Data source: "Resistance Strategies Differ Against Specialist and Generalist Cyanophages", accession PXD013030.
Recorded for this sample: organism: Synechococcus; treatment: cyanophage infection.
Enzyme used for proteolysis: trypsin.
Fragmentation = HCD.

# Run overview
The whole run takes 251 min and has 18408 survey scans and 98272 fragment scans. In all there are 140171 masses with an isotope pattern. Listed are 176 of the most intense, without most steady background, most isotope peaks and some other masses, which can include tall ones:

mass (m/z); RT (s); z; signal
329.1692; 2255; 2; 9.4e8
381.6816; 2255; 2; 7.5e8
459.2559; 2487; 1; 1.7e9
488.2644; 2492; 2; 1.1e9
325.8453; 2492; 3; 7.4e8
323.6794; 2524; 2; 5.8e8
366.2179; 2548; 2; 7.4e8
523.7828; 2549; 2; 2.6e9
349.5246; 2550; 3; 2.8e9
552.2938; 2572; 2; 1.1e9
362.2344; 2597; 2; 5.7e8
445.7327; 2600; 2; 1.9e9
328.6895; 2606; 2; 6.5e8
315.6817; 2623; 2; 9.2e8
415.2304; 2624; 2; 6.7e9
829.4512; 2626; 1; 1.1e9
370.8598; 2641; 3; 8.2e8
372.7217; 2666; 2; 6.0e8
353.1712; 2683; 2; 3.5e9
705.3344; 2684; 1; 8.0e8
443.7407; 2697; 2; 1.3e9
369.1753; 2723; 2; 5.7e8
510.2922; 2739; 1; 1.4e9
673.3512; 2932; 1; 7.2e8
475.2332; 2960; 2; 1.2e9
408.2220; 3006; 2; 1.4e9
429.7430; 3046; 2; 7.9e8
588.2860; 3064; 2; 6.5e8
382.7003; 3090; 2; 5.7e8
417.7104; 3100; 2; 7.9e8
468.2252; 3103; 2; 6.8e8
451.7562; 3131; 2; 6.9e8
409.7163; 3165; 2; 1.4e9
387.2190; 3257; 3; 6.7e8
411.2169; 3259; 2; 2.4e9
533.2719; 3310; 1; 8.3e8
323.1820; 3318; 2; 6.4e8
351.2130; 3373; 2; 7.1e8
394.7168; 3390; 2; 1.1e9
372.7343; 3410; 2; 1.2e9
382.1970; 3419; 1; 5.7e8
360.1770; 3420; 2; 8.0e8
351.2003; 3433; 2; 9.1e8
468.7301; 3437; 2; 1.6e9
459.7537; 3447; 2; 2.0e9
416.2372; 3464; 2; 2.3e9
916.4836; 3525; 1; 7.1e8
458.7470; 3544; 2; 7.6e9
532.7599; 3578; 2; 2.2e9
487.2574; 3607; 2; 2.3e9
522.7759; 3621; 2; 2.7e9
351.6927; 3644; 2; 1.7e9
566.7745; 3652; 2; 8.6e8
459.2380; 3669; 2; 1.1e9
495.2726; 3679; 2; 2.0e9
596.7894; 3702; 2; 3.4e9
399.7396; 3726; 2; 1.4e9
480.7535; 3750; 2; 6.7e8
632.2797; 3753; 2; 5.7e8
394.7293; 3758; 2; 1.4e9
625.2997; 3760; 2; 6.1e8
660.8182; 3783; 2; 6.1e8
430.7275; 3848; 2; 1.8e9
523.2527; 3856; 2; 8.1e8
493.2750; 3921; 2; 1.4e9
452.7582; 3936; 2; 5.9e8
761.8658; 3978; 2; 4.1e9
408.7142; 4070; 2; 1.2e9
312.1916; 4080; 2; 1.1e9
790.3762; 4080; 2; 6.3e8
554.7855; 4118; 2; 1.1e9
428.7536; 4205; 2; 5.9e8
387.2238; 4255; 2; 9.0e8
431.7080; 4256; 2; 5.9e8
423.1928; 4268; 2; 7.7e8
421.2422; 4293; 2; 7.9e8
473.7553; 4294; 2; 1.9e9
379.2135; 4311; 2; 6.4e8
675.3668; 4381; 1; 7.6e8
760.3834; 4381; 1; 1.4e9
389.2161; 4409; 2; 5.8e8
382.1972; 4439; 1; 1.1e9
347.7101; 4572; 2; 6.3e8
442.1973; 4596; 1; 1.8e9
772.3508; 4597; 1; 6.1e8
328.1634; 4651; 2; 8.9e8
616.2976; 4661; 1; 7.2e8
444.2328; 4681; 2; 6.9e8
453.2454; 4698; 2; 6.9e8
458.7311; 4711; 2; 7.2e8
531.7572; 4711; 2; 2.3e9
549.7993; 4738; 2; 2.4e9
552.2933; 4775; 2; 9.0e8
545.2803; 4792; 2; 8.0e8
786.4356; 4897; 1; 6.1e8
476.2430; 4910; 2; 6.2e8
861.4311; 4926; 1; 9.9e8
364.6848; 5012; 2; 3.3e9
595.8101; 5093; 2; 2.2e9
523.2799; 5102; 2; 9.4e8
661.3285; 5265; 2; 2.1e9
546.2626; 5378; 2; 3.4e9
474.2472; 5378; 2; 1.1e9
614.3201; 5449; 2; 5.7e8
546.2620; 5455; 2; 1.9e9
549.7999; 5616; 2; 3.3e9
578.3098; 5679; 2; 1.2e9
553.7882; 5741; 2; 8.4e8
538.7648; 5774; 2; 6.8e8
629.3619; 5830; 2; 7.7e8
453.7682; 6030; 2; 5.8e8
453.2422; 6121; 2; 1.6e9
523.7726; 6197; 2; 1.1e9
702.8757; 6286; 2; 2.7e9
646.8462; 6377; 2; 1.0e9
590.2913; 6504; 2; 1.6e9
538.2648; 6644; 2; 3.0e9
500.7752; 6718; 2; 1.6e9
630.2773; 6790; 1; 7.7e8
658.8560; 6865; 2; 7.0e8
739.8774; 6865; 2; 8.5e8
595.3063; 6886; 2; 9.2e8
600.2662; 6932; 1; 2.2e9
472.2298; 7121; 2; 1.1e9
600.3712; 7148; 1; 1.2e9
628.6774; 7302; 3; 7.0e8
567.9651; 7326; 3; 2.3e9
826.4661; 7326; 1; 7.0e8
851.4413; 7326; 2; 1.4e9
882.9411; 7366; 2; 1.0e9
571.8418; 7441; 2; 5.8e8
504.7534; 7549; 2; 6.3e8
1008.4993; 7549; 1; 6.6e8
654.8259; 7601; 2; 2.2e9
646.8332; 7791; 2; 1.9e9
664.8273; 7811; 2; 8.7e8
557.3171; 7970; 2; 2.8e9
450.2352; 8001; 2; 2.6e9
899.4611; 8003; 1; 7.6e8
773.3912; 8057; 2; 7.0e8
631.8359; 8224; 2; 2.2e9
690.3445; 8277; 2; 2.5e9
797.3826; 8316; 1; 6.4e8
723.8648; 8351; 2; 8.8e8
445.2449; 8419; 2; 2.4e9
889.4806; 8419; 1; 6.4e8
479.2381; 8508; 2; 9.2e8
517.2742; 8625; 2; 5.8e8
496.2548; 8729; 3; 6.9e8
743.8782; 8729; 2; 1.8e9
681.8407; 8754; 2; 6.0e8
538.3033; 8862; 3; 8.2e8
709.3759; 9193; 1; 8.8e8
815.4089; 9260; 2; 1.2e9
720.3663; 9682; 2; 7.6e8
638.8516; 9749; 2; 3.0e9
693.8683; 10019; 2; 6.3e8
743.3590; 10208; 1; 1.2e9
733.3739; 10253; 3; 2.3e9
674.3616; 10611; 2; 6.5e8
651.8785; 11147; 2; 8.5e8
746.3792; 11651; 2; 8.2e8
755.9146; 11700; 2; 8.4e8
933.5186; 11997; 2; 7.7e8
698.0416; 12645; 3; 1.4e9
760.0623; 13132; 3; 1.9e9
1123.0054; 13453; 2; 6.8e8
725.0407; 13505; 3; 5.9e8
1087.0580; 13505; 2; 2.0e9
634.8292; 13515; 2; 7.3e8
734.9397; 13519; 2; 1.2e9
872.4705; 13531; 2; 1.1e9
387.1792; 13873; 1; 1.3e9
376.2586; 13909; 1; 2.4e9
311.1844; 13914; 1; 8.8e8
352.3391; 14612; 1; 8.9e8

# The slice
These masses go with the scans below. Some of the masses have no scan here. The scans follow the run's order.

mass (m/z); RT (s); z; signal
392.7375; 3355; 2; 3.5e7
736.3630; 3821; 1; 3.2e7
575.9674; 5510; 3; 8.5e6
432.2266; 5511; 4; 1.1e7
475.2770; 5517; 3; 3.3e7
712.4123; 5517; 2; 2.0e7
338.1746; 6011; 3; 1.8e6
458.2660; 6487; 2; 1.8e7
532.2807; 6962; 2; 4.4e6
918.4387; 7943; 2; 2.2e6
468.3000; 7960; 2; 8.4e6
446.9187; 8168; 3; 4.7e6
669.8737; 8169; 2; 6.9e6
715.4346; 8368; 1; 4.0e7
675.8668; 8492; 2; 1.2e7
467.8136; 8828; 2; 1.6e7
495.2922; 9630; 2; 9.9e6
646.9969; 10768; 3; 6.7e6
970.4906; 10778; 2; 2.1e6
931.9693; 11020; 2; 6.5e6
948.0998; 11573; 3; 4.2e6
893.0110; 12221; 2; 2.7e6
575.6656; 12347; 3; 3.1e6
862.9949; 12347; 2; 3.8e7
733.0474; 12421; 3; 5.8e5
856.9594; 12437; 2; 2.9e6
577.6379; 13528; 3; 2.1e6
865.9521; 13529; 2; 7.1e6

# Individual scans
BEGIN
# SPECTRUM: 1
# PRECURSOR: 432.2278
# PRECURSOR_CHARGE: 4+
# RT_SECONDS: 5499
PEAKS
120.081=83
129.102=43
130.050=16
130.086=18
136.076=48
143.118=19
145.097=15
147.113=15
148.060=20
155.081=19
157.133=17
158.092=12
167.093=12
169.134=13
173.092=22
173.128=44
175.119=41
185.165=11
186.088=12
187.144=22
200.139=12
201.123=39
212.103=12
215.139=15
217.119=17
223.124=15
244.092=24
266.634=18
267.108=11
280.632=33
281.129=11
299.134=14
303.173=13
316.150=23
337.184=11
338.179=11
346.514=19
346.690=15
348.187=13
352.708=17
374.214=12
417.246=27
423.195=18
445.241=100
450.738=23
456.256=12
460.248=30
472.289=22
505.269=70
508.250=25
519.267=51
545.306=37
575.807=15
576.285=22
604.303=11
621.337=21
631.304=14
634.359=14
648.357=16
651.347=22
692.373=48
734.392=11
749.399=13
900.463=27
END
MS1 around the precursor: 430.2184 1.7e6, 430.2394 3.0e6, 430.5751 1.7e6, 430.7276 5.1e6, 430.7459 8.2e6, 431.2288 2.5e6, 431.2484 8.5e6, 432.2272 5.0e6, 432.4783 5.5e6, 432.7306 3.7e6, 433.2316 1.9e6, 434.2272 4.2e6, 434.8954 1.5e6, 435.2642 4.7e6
Identified fragments: 129.102 [y1-H2O+] | 130.086 [y1-NH3+] | 147.113 [y1+] | 212.103 [b4++] | 217.119 [y2-NH3+] | 223.124 [y5++] | 267.108 [b2+] | 280.632 [b5++] | 299.134 [PGGS internal] | 316.150 [b6++] | 338.179 [a3+] | 346.514 [b10+++] | 348.187 [y4+] | 423.195 [b4+] | 445.241 [y5+] | 450.738 [b9++] | 519.267 [b10++] | 575.807 [b11++] | 576.285 [y6+] | 900.463 [b9+]
Best match: HEVGHAIVGHLMPGGSK 99%

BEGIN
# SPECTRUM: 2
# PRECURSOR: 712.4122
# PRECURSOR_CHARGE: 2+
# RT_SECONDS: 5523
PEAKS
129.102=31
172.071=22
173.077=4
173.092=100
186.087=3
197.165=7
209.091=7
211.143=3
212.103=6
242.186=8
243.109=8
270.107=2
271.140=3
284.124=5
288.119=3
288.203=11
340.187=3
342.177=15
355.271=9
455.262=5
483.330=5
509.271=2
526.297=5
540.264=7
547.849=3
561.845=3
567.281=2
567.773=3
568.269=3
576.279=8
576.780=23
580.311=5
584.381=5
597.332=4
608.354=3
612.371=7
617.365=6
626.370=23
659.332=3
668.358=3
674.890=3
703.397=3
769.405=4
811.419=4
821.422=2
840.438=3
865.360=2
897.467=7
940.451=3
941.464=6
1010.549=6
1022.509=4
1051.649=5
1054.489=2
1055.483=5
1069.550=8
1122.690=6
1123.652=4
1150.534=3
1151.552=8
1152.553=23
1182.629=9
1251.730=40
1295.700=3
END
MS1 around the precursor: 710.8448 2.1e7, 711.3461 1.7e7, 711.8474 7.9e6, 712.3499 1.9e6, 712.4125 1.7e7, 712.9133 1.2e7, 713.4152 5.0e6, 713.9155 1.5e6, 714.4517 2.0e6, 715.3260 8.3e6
Identified fragments: 173.092 [y2+] | 211.143 [PL internal] | 242.186 [b2+] | 284.124 [y3-H2O+] | 340.187 [PLE internal] | 355.271 [b3+] | 483.330 [b5+] | 540.264 [PLEAE internal] | 561.845 [b11++] | 584.381 [b6+] | 617.365 [b12-H2O++] | 626.370 [b12++] | 674.890 [b13++] | 703.397 [precursor-H2O++] | 840.438 [y8+] | 1051.649 [b10+] | 1069.550 [y11+] | 1122.690 [b11+] | 1182.629 [y12+] | 1251.730 [b12+] | 1295.700 [y13+]
Best match: KLIGATKPLEAEPG 99%

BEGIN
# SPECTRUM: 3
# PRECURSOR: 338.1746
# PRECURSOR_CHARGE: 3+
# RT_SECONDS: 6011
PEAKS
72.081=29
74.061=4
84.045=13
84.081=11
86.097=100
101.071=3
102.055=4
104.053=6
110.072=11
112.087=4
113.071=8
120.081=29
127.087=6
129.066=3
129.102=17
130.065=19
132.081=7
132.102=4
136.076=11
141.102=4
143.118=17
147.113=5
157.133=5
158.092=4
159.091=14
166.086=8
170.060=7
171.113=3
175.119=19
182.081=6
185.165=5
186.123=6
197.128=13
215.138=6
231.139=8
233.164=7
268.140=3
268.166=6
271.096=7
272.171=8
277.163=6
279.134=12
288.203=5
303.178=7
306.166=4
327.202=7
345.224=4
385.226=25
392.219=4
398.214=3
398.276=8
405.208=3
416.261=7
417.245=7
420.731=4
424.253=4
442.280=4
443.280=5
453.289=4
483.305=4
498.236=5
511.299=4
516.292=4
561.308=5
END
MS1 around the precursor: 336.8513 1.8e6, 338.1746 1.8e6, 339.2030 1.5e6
Identified fragments: 84.045 [imm Q-NH3] | 86.097 [imm L/I] | 101.071 [imm Q] | 110.072 [imm H] | 112.087 [imm R-NH3] | 158.092 [y1-NH3+] | 159.091 [imm W] | 175.119 [y1+] | 277.163 [y4++] | 303.178 [y2+] | 405.208 [y6-NH3++] | 416.261 [y3+]
Best match: WWSHLQR 95%

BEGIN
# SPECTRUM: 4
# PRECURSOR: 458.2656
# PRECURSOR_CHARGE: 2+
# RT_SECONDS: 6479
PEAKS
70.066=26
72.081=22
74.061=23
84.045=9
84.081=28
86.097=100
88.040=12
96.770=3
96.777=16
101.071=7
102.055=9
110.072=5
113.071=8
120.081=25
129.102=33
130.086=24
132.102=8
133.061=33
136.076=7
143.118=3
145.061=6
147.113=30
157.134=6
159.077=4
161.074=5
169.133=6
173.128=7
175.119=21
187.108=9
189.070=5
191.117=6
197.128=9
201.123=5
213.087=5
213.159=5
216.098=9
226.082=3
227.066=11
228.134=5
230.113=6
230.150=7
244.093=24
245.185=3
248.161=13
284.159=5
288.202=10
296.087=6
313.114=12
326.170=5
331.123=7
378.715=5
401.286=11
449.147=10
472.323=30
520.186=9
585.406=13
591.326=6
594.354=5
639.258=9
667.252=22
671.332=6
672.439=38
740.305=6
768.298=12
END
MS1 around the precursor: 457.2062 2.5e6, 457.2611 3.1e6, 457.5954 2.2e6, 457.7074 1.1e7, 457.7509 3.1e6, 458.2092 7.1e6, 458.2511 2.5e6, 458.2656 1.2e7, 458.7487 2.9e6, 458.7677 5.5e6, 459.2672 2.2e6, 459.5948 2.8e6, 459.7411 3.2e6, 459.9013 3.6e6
Identified fragments: 84.045 [imm Q-NH3] | 86.097 [imm L/I] | 88.040 [a1+] | 101.071 [imm Q] | 175.119 [y1+] | 216.098 [a2+] | 226.082 [b2-H2O+] | 227.066 [b2-NH3+] | 244.093 [b2+] | 288.202 [y2+] | 313.114 [b3-H2O+] | 331.123 [b3+] | 401.286 [y3+] | 472.323 [y4+] | 585.406 [y5+] | 672.439 [y6+]
Best match: DQSIAIIR 99%

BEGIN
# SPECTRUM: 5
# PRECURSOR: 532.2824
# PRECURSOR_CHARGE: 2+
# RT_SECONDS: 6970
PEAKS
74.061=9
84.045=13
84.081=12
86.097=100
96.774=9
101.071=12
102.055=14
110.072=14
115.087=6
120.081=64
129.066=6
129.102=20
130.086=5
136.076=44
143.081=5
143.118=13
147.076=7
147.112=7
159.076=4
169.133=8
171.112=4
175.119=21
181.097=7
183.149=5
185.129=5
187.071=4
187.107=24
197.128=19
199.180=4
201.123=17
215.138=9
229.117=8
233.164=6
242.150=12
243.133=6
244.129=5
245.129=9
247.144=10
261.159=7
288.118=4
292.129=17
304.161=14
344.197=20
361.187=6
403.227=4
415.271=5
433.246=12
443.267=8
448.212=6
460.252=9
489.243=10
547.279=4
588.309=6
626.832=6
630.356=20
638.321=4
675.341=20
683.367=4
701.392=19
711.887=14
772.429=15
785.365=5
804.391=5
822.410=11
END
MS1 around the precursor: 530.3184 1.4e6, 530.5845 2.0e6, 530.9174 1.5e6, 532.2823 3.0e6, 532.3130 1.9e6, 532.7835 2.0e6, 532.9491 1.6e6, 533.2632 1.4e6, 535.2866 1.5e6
Identified fragments: 84.045 [imm E-H2O] | 86.097 [imm L/I] | 102.055 [imm E] | 120.081 [imm F] | 175.119 [y1+] | 242.150 [AGL internal] | 292.129 [b3+] | 304.161 [y2+] | 403.227 [y3+] | 460.252 [y4+] | 630.356 [y6+] | 701.392 [y7+] | 772.429 [y8+]
Best match: SGFAAGLGVER 99%

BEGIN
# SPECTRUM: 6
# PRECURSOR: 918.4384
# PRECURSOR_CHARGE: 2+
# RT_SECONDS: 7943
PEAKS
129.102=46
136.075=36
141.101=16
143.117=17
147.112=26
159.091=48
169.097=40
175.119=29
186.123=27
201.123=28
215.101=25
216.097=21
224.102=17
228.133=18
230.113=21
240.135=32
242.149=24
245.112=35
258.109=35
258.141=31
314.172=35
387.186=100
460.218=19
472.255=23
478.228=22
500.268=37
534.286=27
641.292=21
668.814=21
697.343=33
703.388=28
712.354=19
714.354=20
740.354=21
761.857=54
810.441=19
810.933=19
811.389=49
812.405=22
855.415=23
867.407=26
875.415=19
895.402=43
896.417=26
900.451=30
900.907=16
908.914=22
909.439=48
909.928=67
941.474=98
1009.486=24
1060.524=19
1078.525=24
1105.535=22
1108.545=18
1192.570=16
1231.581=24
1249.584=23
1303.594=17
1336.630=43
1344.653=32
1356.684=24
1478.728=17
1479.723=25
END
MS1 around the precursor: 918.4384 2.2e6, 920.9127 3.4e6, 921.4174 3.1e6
Identified fragments: 129.102 [y1-H2O+] | 136.075 [imm Y] | 147.112 [y1+] | 159.091 [imm W] | 215.101 [b2+] | 230.113 [TQ internal] | 258.141 [y2-NH3+] | 314.172 [b3+] | 534.286 [y5+] | 668.814 [y12++] | 697.343 [y6+] | 761.857 [y13++] | 811.389 [y14++] | 867.407 [a8+] | 895.402 [b8+] | 909.439 [precursor-H2O++] | 909.928 [precursor-NH3++] | 941.474 [y8+] | 1060.524 [y9-H2O+] | 1078.525 [y9+] | 1192.570 [y10+] | 1231.581 [y11-H2O+] | 1249.584 [y11+] | 1336.630 [y12+]
Best match: VDVWSGNHPFYTGTQK 99%

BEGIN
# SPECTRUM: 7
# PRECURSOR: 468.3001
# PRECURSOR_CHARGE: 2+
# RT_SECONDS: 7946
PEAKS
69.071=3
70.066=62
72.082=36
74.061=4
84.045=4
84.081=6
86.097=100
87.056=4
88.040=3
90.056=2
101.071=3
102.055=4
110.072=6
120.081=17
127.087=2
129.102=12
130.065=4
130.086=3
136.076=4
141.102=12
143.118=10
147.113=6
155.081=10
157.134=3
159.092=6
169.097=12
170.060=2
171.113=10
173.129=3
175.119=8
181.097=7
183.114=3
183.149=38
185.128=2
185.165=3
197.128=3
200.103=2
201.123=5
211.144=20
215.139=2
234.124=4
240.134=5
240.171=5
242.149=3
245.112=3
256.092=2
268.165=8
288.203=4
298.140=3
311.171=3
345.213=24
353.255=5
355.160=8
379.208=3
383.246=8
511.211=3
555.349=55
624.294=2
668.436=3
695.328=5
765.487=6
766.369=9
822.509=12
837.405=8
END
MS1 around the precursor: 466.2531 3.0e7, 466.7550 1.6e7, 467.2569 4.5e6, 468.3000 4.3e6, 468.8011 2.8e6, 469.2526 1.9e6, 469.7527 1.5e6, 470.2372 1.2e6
Identified fragments: 70.066 [imm P] | 74.061 [imm T] | 84.081 [imm K-NH3] | 86.097 [imm L/I] | 127.087 [GP-CO internal] | 129.102 [y1-H2O+] | 130.086 [y1-NH3+] | 143.118 [a2+] | 147.113 [y1+] | 155.081 [GP internal] | 171.113 [b2+] | 183.149 [PI-CO internal] | 211.144 [PI internal] | 240.171 [a3+] | 268.165 [b3+] | 345.213 [y3+] | 383.246 [y7++] | 555.349 [y5+] | 668.436 [y6+] | 765.487 [y7+] | 822.509 [y8+]
Best match: IGPIPLPTK 99%

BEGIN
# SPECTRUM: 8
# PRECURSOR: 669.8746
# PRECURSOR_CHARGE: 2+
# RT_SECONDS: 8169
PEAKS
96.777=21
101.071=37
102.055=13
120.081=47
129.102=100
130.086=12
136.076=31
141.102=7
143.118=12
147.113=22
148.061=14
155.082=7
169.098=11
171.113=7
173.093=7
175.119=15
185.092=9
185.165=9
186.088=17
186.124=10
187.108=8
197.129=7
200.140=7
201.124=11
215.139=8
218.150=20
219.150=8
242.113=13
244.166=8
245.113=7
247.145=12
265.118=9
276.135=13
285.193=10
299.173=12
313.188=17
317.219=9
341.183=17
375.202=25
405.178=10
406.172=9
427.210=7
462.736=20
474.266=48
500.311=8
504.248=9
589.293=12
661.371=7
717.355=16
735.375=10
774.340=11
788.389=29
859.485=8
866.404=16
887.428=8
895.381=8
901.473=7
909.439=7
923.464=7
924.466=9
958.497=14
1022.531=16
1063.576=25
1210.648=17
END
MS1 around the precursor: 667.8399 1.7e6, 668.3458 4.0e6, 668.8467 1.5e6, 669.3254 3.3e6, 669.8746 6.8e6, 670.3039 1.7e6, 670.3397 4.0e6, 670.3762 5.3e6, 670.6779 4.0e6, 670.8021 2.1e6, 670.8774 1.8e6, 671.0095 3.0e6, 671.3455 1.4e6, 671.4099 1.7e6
Identified fragments: 102.055 [imm E] | 120.081 [imm F] | 129.102 [y1-H2O+] | 130.086 [y1-NH3+] | 147.113 [y1+] | 200.140 [y2-H2O+] | 201.124 [y2-NH3+] | 218.150 [y2+] | 313.188 [NVV internal] | 317.219 [y3+] | 859.485 [y8+] | 923.464 [b8+] | 1022.531 [b9+] | 1063.576 [y10+] | 1210.648 [y11+]
Best match: KFGFTVENVVAK 99%

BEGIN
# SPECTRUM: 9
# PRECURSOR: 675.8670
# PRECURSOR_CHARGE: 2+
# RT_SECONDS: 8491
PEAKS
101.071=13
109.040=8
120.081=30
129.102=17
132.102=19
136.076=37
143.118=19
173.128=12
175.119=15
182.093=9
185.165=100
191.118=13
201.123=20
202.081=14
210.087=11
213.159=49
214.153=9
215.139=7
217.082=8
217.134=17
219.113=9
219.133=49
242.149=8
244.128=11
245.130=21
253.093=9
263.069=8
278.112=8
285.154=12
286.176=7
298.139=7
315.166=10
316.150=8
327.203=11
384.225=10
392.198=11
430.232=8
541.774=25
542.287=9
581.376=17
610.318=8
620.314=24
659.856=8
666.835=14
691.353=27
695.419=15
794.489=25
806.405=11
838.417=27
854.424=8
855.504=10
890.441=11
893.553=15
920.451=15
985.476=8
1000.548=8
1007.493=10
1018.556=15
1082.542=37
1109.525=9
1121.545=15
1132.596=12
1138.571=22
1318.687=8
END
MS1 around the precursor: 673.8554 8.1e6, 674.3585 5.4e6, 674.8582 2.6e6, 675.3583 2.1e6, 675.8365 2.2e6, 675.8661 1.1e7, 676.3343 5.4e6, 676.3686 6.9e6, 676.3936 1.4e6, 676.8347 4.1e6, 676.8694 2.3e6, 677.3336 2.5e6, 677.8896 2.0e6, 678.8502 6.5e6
Identified fragments: 132.102 [y1+] | 136.076 [imm Y] | 185.165 [a2+] | 201.123 [y2-H2O+] | 202.081 [NS internal] | 213.159 [b2+] | 219.133 [y2+] | 278.112 [YN internal] | 285.154 [LNG internal] | 315.166 [y3-H2O+] | 316.150 [y3-NH3+] | 327.203 [b3+] | 384.225 [b4+] | 610.318 [b11++] | 854.424 [y7+] | 1000.548 [b9-H2O+] | 1018.556 [b9+] | 1121.545 [y10-NH3+] | 1132.596 [b10+] | 1138.571 [y10+]
Best match: VLNGLKETYNSL 99%

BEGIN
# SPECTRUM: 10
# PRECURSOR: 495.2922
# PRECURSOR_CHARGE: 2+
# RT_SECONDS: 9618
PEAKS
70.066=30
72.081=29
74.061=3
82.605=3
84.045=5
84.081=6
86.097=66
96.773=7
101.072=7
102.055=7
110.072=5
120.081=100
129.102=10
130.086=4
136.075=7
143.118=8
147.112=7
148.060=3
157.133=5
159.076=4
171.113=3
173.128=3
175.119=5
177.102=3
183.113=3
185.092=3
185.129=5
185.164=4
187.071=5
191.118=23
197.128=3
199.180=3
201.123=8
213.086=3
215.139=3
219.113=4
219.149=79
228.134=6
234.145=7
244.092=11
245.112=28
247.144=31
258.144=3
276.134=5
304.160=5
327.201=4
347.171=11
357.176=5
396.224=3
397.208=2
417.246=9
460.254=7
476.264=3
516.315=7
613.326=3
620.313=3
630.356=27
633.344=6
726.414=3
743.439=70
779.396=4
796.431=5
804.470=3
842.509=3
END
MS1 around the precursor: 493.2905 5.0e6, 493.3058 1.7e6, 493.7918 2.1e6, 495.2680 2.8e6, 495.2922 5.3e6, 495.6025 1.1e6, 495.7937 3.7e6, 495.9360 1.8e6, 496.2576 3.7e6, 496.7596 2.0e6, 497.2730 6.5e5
Identified fragments: 72.081 [imm V] | 84.045 [imm E-H2O] | 86.097 [imm L/I] | 102.055 [imm E] | 120.081 [imm F] | 148.060 [y1+] | 219.149 [a2+] | 228.134 [LN internal] | 247.144 [b2+] | 304.160 [y2+] | 327.201 [VLN internal] | 417.246 [y3+] | 516.315 [y4+] | 613.326 [y5-NH3+] | 630.356 [y5+] | 726.414 [y6-NH3+] | 743.439 [y6+]
Best match: FVLNVLRE 99%

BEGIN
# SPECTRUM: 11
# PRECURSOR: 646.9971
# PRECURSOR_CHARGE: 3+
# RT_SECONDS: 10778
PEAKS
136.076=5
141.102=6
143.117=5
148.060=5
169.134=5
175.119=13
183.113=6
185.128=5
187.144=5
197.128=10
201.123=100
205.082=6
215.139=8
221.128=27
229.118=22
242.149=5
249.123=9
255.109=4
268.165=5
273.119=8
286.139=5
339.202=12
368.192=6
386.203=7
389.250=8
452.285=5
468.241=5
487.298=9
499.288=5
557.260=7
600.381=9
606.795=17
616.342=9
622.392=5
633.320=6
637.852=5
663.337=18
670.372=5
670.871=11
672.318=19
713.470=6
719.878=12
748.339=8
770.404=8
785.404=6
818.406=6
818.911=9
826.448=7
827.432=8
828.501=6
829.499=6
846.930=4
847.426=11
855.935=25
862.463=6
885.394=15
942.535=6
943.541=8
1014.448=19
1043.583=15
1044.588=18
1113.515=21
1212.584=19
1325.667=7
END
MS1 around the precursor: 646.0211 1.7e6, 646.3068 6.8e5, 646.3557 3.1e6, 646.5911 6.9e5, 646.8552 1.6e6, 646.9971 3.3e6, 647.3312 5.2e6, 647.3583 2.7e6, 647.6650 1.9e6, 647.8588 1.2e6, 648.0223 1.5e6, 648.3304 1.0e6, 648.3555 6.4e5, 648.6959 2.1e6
Identified fragments: 175.119 [y1+] | 187.144 [TL-CO internal] | 197.128 [TL-H2O internal] | 201.123 [a2+] | 215.139 [TL internal] | 229.118 [b2+] | 255.109 [GNT-H2O internal] | 273.119 [GNT internal] | 286.139 [b3+] | 386.203 [LGNT internal] | 389.250 [y3+] | 557.260 [y9++] | 606.795 [y10++] | 633.320 [y5+] | 663.337 [y11++] | 719.878 [y12++] | 748.339 [y6+] | 770.404 [y13++] | 818.911 [y14-NH3++] | 827.432 [y14++] | 846.930 [y15-H2O++] | 847.426 [y15-NH3++] | 855.935 [y15++] | 1014.448 [y8+] | 1113.515 [y9+] | 1212.584 [y10+] | 1325.667 [y11+]
Best match: DLGNTLIVVEHDEDTIR 99%

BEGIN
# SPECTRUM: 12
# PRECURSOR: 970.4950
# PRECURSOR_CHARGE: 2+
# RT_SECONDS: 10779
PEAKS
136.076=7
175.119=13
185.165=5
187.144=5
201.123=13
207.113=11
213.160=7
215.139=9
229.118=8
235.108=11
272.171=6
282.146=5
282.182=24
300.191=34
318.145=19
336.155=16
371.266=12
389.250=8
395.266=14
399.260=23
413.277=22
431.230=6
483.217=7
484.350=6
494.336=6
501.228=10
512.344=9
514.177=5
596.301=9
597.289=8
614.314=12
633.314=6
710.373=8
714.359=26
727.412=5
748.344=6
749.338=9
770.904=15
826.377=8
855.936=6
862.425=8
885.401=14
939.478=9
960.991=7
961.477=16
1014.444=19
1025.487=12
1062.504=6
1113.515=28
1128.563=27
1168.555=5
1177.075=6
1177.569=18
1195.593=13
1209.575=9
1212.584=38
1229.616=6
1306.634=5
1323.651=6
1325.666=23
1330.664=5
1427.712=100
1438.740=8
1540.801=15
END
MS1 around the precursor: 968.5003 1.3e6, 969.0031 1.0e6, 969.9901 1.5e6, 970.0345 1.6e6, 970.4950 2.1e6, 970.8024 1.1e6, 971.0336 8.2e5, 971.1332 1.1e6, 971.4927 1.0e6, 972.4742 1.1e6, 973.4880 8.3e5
Identified fragments: 175.119 [y1+] | 201.123 [a2+] | 229.118 [b2+] | 389.250 [y3+] | 483.217 [b5-H2O+] | 501.228 [b5+] | 596.301 [b6-H2O+] | 597.289 [b6-NH3+] | 614.314 [b6+] | 633.314 [y5+] | 710.373 [b7-NH3+] | 748.344 [y6+] | 855.936 [y15++] | 885.401 [y7+] | 960.991 [precursor-H2O++] | 961.477 [precursor-NH3++] | 1014.444 [y8+] | 1113.515 [y9+] | 1212.584 [y10+] | 1325.666 [y11+] | 1438.740 [y12+]
Best match: DLGNTLIVVEHDEDTIR picked at isotope +1 99%

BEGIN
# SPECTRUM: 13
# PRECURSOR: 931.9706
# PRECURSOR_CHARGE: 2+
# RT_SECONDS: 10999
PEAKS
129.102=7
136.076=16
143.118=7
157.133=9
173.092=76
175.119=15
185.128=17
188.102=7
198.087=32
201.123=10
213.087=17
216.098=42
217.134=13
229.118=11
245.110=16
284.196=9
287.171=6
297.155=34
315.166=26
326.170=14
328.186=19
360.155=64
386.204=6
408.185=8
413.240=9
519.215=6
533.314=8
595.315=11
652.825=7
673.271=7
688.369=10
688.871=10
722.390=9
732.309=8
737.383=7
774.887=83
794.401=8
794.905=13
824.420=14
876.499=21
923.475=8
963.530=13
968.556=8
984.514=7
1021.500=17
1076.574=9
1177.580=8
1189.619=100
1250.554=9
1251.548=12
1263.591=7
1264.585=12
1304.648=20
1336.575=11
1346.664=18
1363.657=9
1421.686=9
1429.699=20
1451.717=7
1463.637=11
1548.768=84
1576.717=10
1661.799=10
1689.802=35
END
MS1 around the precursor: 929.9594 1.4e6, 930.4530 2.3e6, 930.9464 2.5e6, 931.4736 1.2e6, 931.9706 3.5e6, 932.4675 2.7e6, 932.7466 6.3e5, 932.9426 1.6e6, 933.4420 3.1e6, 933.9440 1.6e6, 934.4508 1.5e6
Identified fragments: 175.119 [y1+] | 188.102 [a2+] | 198.087 [b2-H2O+] | 201.123 [TV internal] | 213.087 [DP internal] | 216.098 [b2+] | 287.171 [a3+] | 297.155 [b3-H2O+] | 315.166 [b3+] | 360.155 [PFD internal] | 595.315 [y11++] | 652.825 [y12++] | 774.887 [y14++] | 824.420 [y15++] | 876.499 [y8+] | 963.530 [y9+] | 1189.619 [y11+] | 1304.648 [y12+] | 1451.717 [y13+] | 1548.768 [y14+]
Best match: NTVPFDPESPFVTSGIR 50% or NTVPFDPESPFVTSGLR 50%
Leucine and isoleucine cannot be told apart here.

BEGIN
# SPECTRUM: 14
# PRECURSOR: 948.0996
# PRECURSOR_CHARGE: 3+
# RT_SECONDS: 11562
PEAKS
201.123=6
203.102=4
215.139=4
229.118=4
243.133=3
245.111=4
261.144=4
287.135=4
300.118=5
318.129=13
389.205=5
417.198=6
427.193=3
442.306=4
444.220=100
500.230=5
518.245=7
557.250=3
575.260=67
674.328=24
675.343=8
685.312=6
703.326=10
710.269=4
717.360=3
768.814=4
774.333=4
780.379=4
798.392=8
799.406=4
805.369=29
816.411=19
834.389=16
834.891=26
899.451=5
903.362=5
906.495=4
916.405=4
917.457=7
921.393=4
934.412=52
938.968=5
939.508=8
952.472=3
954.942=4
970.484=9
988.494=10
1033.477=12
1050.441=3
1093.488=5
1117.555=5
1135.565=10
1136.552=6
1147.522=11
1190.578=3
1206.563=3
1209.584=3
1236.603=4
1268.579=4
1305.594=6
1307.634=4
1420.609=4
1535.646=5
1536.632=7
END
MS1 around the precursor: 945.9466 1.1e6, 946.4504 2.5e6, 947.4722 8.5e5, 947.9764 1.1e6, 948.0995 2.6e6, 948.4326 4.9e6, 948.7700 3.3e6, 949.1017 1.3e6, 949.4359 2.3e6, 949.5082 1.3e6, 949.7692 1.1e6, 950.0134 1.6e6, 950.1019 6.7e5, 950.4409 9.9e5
Identified fragments: 201.123 [VT internal] | 203.102 [b2+] | 215.139 [IT internal] | 229.118 [VE internal] | 287.135 [TGQ internal] | 300.118 [b3-H2O+] | 318.129 [b3+] | 389.205 [a4+] | 417.198 [b4+] | 427.193 [y4-NH3+] | 444.220 [y4+] | 500.230 [b5-H2O+] | 518.245 [b5+] | 674.328 [y6+] | 685.312 [b7-H2O+] | 703.326 [b7+] | 798.392 [b8-H2O+] | 805.369 [y7+] | 816.411 [b8+] | 899.451 [b9-H2O+] | 916.405 [y8-H2O+] | 917.457 [b9+] | 934.412 [y8+] | 970.484 [b10-H2O+] | 988.494 [b10+] | 1033.477 [y9+] | 1117.555 [b11-H2O+] | 1135.565 [b11+] | 1236.603 [b12+] | 1420.609 [y13+] | 1535.646 [y14+]
Best match: TTDVTGQITAFTADD[+57.0215]GSAVEMVMPGDR 30%

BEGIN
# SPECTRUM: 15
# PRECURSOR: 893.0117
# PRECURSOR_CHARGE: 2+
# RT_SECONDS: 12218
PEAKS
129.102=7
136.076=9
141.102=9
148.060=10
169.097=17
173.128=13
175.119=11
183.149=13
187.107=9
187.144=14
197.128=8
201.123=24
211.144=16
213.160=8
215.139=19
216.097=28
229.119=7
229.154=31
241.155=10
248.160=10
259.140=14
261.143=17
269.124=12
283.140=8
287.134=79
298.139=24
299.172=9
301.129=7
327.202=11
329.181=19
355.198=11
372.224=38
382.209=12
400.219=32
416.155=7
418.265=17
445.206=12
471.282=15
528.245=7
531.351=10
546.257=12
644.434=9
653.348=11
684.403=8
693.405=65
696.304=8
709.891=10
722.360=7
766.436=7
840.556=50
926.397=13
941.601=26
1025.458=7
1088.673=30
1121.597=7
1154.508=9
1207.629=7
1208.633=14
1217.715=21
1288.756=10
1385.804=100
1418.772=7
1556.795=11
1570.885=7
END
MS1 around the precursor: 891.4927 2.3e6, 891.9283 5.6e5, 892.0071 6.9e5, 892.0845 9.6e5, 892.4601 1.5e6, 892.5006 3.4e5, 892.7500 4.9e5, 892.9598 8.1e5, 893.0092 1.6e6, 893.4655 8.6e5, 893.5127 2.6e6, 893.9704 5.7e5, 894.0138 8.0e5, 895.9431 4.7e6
Identified fragments: 129.102 [y1-H2O+] | 141.102 [AP-CO internal] | 169.097 [AP internal] | 187.144 [a2+] | 197.128 [b2-H2O+] | 213.160 [VL internal] | 215.139 [b2+] | 216.097 [TGG internal] | 248.160 [y2+] | 283.140 [GGAP internal] | 287.134 [TGGA internal] | 298.139 [PAE internal] | 329.181 [b4+] | 372.224 [a5+] | 382.209 [b5-H2O+] | 400.219 [b5+] | 418.265 [y4+] | 445.206 [PAEF internal] | 531.351 [y5+] | 546.257 [PAEFT internal] | 644.434 [y6+] | 684.403 [y13-H2O++] | 693.405 [y13++] | 840.556 [y8+] | 941.601 [y9+] | 1088.673 [y10+] | 1217.715 [y11+] | 1288.756 [y12+] | 1385.804 [y13+] | 1570.885 [y16+]
Best match: ITGGAPAEFTPVLLGITK 99%

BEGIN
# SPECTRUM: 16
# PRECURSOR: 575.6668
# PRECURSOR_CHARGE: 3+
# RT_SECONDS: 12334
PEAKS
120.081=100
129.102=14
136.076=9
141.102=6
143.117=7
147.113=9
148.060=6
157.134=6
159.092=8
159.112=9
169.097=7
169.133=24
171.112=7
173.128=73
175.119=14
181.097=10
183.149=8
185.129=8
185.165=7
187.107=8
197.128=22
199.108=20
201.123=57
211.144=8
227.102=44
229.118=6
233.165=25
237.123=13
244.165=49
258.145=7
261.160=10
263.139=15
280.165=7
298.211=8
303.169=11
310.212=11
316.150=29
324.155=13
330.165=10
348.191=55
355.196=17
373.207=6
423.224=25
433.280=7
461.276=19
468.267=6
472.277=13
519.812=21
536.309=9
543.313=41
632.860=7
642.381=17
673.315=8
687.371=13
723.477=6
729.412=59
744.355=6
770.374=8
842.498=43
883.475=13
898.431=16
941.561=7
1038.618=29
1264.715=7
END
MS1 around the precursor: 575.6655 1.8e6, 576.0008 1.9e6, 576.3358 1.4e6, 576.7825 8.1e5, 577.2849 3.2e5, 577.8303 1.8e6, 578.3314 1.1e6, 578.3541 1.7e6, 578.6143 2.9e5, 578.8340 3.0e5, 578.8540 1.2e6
Identified fragments: 120.081 [imm F] | 129.102 [y1-H2O+] | 143.117 [VA-CO internal] | 147.113 [y1+] | 169.133 [PV-CO internal] | 171.112 [VA internal] | 173.128 [a2+] | 183.149 [IP-CO internal] | 187.107 [y3++] | 197.128 [PV internal] | 199.108 [PE-CO internal] | 201.123 [b2+] | 211.144 [IP internal] | 227.102 [PE internal] | 229.118 [VE internal] | 233.165 [LF-CO internal] | 244.165 [y2+] | 258.145 [SVA internal] | 261.160 [LF internal] | 310.212 [PVI internal] | 324.155 [PEP internal] | 348.191 [b3+] | 355.196 [y3-H2O+] | 373.207 [y3+] | 423.224 [PEPV internal] | 433.280 [a4+] | 461.276 [b4+] | 472.277 [y4+] | 519.812 [y10++] | 536.309 [PEPVI internal] | 543.313 [y5+] | 632.860 [y12++] | 642.381 [y6+] | 687.371 [b6+] | 729.412 [y7+] | 842.498 [y8+] | 941.561 [y9+] | 1038.618 [y10+] | 1264.715 [y12+]
Best match: SLFIPEPVISVAVEPK 99%

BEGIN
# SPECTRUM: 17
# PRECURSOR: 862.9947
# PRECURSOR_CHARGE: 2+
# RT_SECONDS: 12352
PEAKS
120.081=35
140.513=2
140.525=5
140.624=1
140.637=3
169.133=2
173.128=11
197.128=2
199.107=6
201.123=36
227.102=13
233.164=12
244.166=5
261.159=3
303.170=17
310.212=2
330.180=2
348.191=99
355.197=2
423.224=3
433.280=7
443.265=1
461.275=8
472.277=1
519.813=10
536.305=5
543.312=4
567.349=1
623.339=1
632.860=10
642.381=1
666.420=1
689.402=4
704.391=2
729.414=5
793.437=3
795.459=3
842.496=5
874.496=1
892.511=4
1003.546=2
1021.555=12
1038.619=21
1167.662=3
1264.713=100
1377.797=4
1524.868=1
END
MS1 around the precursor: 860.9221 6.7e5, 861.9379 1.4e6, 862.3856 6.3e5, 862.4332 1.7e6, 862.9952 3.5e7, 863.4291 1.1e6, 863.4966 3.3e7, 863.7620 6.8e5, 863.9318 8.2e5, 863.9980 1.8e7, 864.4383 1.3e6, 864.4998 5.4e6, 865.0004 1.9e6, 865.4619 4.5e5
The same neutral mass as scan 16, in a different charge state and at about the same time. Recurring here: scan 16's y5+, y6+, y7+, y8+, y10+, y10++, y12+ and y12++.
Identified fragments: 120.081 [imm F] | 169.133 [PV-CO internal] | 173.128 [a2+] | 197.128 [PV internal] | 199.107 [PE-CO internal] | 201.123 [b2+] | 227.102 [PE internal] | 233.164 [LF-CO internal] | 244.166 [y2+] | 261.159 [LF internal] | 310.212 [PVI internal] | 330.180 [b3-H2O+] | 348.191 [b3+] | 355.197 [y3-H2O+] | 423.224 [PEPV internal] | 433.280 [a4+] | 443.265 [b4-H2O+] | 461.275 [b4+] | 472.277 [y4+] | 519.813 [y10++] | 536.305 [PEPVI internal] | 543.312 [y5+] | 567.349 [PVISVA internal] | 623.339 [PEPVIS internal] | 632.860 [y12++] | 642.381 [y6+] | 689.402 [y13++] | 729.414 [y7+] | 842.496 [y8+] | 1038.619 [y10+] | 1167.662 [y11+] | 1264.713 [y12+] | 1377.797 [y13+] | 1524.868 [y14+]
Best match: SLFIPEPVISVAVEPK 99%

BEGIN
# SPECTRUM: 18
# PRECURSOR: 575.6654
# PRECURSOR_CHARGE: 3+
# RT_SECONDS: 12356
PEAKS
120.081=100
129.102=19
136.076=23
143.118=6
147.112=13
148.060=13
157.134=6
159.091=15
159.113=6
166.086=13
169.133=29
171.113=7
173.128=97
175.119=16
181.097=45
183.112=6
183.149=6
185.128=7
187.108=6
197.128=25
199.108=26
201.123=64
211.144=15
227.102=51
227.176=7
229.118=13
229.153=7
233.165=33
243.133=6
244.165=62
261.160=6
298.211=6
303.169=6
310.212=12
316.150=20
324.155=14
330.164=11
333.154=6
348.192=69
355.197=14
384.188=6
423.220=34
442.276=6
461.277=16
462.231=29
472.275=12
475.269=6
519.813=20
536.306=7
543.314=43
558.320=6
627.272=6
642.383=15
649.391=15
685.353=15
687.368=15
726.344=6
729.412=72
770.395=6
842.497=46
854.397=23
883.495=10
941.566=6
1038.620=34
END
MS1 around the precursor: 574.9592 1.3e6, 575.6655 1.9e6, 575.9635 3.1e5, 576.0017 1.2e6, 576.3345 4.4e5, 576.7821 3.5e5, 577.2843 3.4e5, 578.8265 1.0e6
The same neutral mass as scan 17, in a different charge state and at about the same time. The peaks in common include scan 17's y2+, y4+, y5+, y6+, y7+, y8+, y10+ and y10++.
Identified fragments: 120.081 [imm F] | 129.102 [y1-H2O+] | 143.118 [VA-CO internal] | 147.112 [y1+] | 169.133 [PV-CO internal] | 171.113 [VA internal] | 173.128 [a2+] | 183.112 [b2-H2O+] | 183.149 [IP-CO internal] | 187.108 [y3++] | 197.128 [PV internal] | 199.108 [PE-CO internal] | 201.123 [b2+] | 211.144 [IP internal] | 227.102 [PE internal] | 229.118 [VE internal] | 233.165 [LF-CO internal] | 244.165 [y2+] | 261.160 [LF internal] | 310.212 [PVI internal] | 324.155 [PEP internal] | 348.192 [b3+] | 355.197 [y3-H2O+] | 461.277 [b4+] | 472.275 [y4+] | 519.813 [y10++] | 536.306 [PEPVI internal] | 543.314 [y5+] | 642.383 [y6+] | 687.368 [b6+] | 729.412 [y7+] | 842.497 [y8+] | 883.495 [b8+] | 941.566 [y9+] | 1038.620 [y10+]
Best match: SLFIPEPVISVAVEPK 99%

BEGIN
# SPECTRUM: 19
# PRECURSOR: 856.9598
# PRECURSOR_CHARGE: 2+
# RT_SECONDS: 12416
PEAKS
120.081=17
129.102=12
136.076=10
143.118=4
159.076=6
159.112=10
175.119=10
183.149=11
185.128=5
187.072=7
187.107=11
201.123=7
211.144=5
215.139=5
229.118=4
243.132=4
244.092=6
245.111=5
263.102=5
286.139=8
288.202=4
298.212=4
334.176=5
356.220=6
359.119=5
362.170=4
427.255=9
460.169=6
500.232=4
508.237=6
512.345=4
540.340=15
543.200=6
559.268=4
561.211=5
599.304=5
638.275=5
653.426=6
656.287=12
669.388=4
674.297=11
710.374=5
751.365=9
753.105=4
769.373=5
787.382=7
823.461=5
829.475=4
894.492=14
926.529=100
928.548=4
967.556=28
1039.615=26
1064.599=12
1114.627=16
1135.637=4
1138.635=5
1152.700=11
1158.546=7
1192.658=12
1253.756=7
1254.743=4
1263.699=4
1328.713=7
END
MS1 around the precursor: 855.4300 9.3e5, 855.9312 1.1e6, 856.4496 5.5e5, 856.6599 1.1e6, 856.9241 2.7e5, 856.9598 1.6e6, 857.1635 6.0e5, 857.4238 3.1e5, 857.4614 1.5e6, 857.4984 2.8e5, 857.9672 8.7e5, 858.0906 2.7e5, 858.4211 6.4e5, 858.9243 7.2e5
Identified fragments: 159.076 [a2+] | 175.119 [y1+] | 183.149 [LP-CO internal] | 187.072 [b2+] | 211.144 [LP internal] | 215.139 [TL internal] | 243.132 [EL internal] | 244.092 [b3+] | 288.202 [y2+] | 356.220 [ELI internal] | 359.119 [b4+] | 460.169 [b5+] | 543.200 [b6-H2O+] | 561.211 [b6+] | 656.287 [b7-H2O+] | 669.388 [y12-NH3++] | 674.297 [b7+] | 769.373 [b8-H2O+] | 787.382 [b8+] | 829.475 [y7+] | 926.529 [y8+] | 1039.615 [y9+] | 1152.700 [y10+] | 1253.756 [y11+]
Best match: DAGDTTLLPGELIELR 99%

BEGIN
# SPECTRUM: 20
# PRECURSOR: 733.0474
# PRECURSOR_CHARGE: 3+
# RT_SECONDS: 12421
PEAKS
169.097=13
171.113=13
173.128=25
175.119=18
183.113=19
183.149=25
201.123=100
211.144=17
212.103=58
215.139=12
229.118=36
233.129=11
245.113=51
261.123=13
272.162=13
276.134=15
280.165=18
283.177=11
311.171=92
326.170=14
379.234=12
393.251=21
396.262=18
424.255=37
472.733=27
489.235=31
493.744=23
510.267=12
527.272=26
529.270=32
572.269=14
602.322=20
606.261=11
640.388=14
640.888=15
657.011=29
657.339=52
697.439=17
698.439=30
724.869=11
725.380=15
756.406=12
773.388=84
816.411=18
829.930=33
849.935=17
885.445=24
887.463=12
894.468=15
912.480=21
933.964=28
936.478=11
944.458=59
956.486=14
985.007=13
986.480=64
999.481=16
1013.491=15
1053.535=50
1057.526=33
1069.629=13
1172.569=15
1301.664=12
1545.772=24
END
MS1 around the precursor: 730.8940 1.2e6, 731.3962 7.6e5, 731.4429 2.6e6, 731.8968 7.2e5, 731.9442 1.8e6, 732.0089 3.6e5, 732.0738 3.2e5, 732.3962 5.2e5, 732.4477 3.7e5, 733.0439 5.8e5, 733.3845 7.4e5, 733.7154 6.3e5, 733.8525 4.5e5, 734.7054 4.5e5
Identified fragments: 201.123 [a2+] | 229.118 [b2+] | 245.113 [y2+] | 311.171 [VPN internal] | 326.170 [b3+] | 424.255 [PNVL internal] | 472.733 [y8++] | 489.235 [PYLD internal] | 529.270 [y9++] | 606.261 [y5+] | 657.011 [y17+++] | 657.339 [y17+++ M+1] | 724.869 [y12++] | 773.388 [y13++] | 829.930 [y14++] | 894.468 [b8-H2O+] | 912.480 [b8+] | 936.478 [y16++] | 944.458 [y8+] | 985.007 [y17++] | 1172.569 [y10+] | 1545.772 [y13+]
Best match: EVPNVLPYLDLPLQHSHPE 99%

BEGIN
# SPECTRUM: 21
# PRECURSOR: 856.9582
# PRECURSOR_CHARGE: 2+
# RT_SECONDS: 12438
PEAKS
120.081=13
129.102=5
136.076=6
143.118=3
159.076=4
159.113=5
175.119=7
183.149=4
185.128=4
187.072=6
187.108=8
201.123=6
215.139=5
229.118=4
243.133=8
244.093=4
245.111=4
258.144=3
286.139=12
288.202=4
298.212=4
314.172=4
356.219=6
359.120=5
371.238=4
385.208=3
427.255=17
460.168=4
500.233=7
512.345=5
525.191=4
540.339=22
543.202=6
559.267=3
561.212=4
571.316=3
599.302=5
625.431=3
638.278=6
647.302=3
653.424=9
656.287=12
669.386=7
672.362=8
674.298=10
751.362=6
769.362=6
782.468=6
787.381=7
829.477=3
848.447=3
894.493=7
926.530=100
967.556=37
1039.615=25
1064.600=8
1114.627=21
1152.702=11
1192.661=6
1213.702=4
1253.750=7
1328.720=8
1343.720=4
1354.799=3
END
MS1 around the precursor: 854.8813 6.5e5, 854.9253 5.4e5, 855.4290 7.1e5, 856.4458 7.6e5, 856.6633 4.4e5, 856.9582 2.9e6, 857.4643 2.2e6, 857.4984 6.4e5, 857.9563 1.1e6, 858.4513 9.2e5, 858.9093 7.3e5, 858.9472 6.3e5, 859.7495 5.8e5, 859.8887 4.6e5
The same precursor as scan 19 and at about the same time. Recurring here: scan 19's b8+, y1+, y2+, y7+, y8+, y9+, y10+ and y11+.
Identified fragments: 159.076 [a2+] | 175.119 [y1+] | 187.072 [b2+] | 215.139 [TL internal] | 243.133 [EL internal] | 244.093 [b3+] | 288.202 [y2+] | 356.219 [ELI internal] | 359.120 [b4+] | 460.168 [b5+] | 543.202 [b6-H2O+] | 561.212 [b6+] | 656.287 [b7-H2O+] | 669.386 [y12-NH3++] | 674.298 [b7+] | 787.381 [b8+] | 829.477 [y7+] | 848.447 [precursor-NH3++] | 926.530 [y8+] | 1039.615 [y9+] | 1152.702 [y10+] | 1253.750 [y11+] | 1354.799 [y12+]
Best match: DAGDTTLLPGELIELR 99%

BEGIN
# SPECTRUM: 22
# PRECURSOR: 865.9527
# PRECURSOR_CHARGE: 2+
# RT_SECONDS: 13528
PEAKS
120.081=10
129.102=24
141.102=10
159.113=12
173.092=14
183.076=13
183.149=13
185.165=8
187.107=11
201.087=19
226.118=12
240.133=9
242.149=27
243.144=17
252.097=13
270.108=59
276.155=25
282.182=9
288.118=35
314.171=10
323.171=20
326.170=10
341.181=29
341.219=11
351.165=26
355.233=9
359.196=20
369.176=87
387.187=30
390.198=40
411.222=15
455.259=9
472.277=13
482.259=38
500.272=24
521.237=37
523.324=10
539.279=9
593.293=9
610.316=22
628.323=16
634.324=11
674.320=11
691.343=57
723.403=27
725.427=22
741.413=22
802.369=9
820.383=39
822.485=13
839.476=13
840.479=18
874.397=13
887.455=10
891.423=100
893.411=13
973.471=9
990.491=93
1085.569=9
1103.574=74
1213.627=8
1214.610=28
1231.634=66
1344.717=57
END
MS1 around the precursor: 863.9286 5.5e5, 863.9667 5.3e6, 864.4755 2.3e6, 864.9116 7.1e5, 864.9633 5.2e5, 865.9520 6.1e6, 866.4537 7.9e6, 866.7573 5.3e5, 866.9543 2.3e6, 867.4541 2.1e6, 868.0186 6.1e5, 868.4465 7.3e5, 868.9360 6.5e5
Identified fragments: 159.113 [SV-CO internal] | 173.092 [a2+] | 183.076 [b2-H2O+] | 187.107 [SV internal] | 201.087 [b2+] | 242.149 [LQ internal] | 243.144 [NK internal] | 270.108 [b3-H2O+] | 276.155 [y2+] | 288.118 [b3+] | 341.219 [VLQ internal] | 355.233 [LQL internal] | 369.176 [b4-H2O+] | 387.187 [b4+] | 390.198 [y3+] | 472.277 [a5+] | 482.259 [b5-H2O+] | 500.272 [b5+] | 521.237 [y4+] | 610.316 [b6-H2O+] | 628.323 [b6+] | 634.324 [y5+] | 674.320 [y6-NH3+] | 691.343 [y6+] | 723.403 [b7-H2O+] | 741.413 [b7+] | 802.369 [y7-H2O+] | 820.383 [y7+] | 840.479 [b8+] | 874.397 [y8-NH3+] | 891.423 [y8+] | 973.471 [y9-NH3+] | 990.491 [y9+] | 1085.569 [y10-H2O+] | 1103.574 [y10+] | 1213.627 [y11-H2O+] | 1214.610 [y11-NH3+] | 1231.634 [y11+] | 1344.717 [y12+]
Best match: EASVLQLVAEGLMNKE 99%

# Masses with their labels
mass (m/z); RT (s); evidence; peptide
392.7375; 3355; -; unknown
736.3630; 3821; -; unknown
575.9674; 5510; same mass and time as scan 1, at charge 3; HEVGHAIVGHLMPGGSK
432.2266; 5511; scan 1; HEVGHAIVGHLMPGGSK
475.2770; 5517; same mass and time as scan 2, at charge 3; KLIGATKPLEAEPG
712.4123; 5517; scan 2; KLIGATKPLEAEPG
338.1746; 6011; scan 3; WWSHLQR
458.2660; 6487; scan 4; DQSIAIIR
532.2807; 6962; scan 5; SGFAAGLGVER
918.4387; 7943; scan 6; VDVWSGNHPFYTGTQK
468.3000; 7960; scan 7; IGPIPLPTK
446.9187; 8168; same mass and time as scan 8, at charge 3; KFGFTVENVVAK
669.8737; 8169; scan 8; KFGFTVENVVAK
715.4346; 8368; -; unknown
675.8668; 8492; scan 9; VLNGLKETYNSL
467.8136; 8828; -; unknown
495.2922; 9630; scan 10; FVLNVLRE
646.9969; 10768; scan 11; DLGNTLIVVEHDEDTIR
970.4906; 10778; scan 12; DLGNTLIVVEHDEDTIR picked at isotope +1
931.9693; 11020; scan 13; NTVPFDPESPFVTSGIR (I or L uncertain)
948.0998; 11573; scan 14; TTDVTGQITAFTADD[+57.0215]GSAVEMVMPGDR (only a guess)
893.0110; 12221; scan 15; ITGGAPAEFTPVLLGITK
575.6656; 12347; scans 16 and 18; SLFIPEPVISVAVEPK
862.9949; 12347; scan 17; SLFIPEPVISVAVEPK
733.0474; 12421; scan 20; EVPNVLPYLDLPLQHSHPE
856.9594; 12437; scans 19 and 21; DAGDTTLLPGELIELR
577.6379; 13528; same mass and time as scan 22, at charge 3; EASVLQLVAEGLMNKE
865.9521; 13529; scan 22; EASVLQLVAEGLMNKE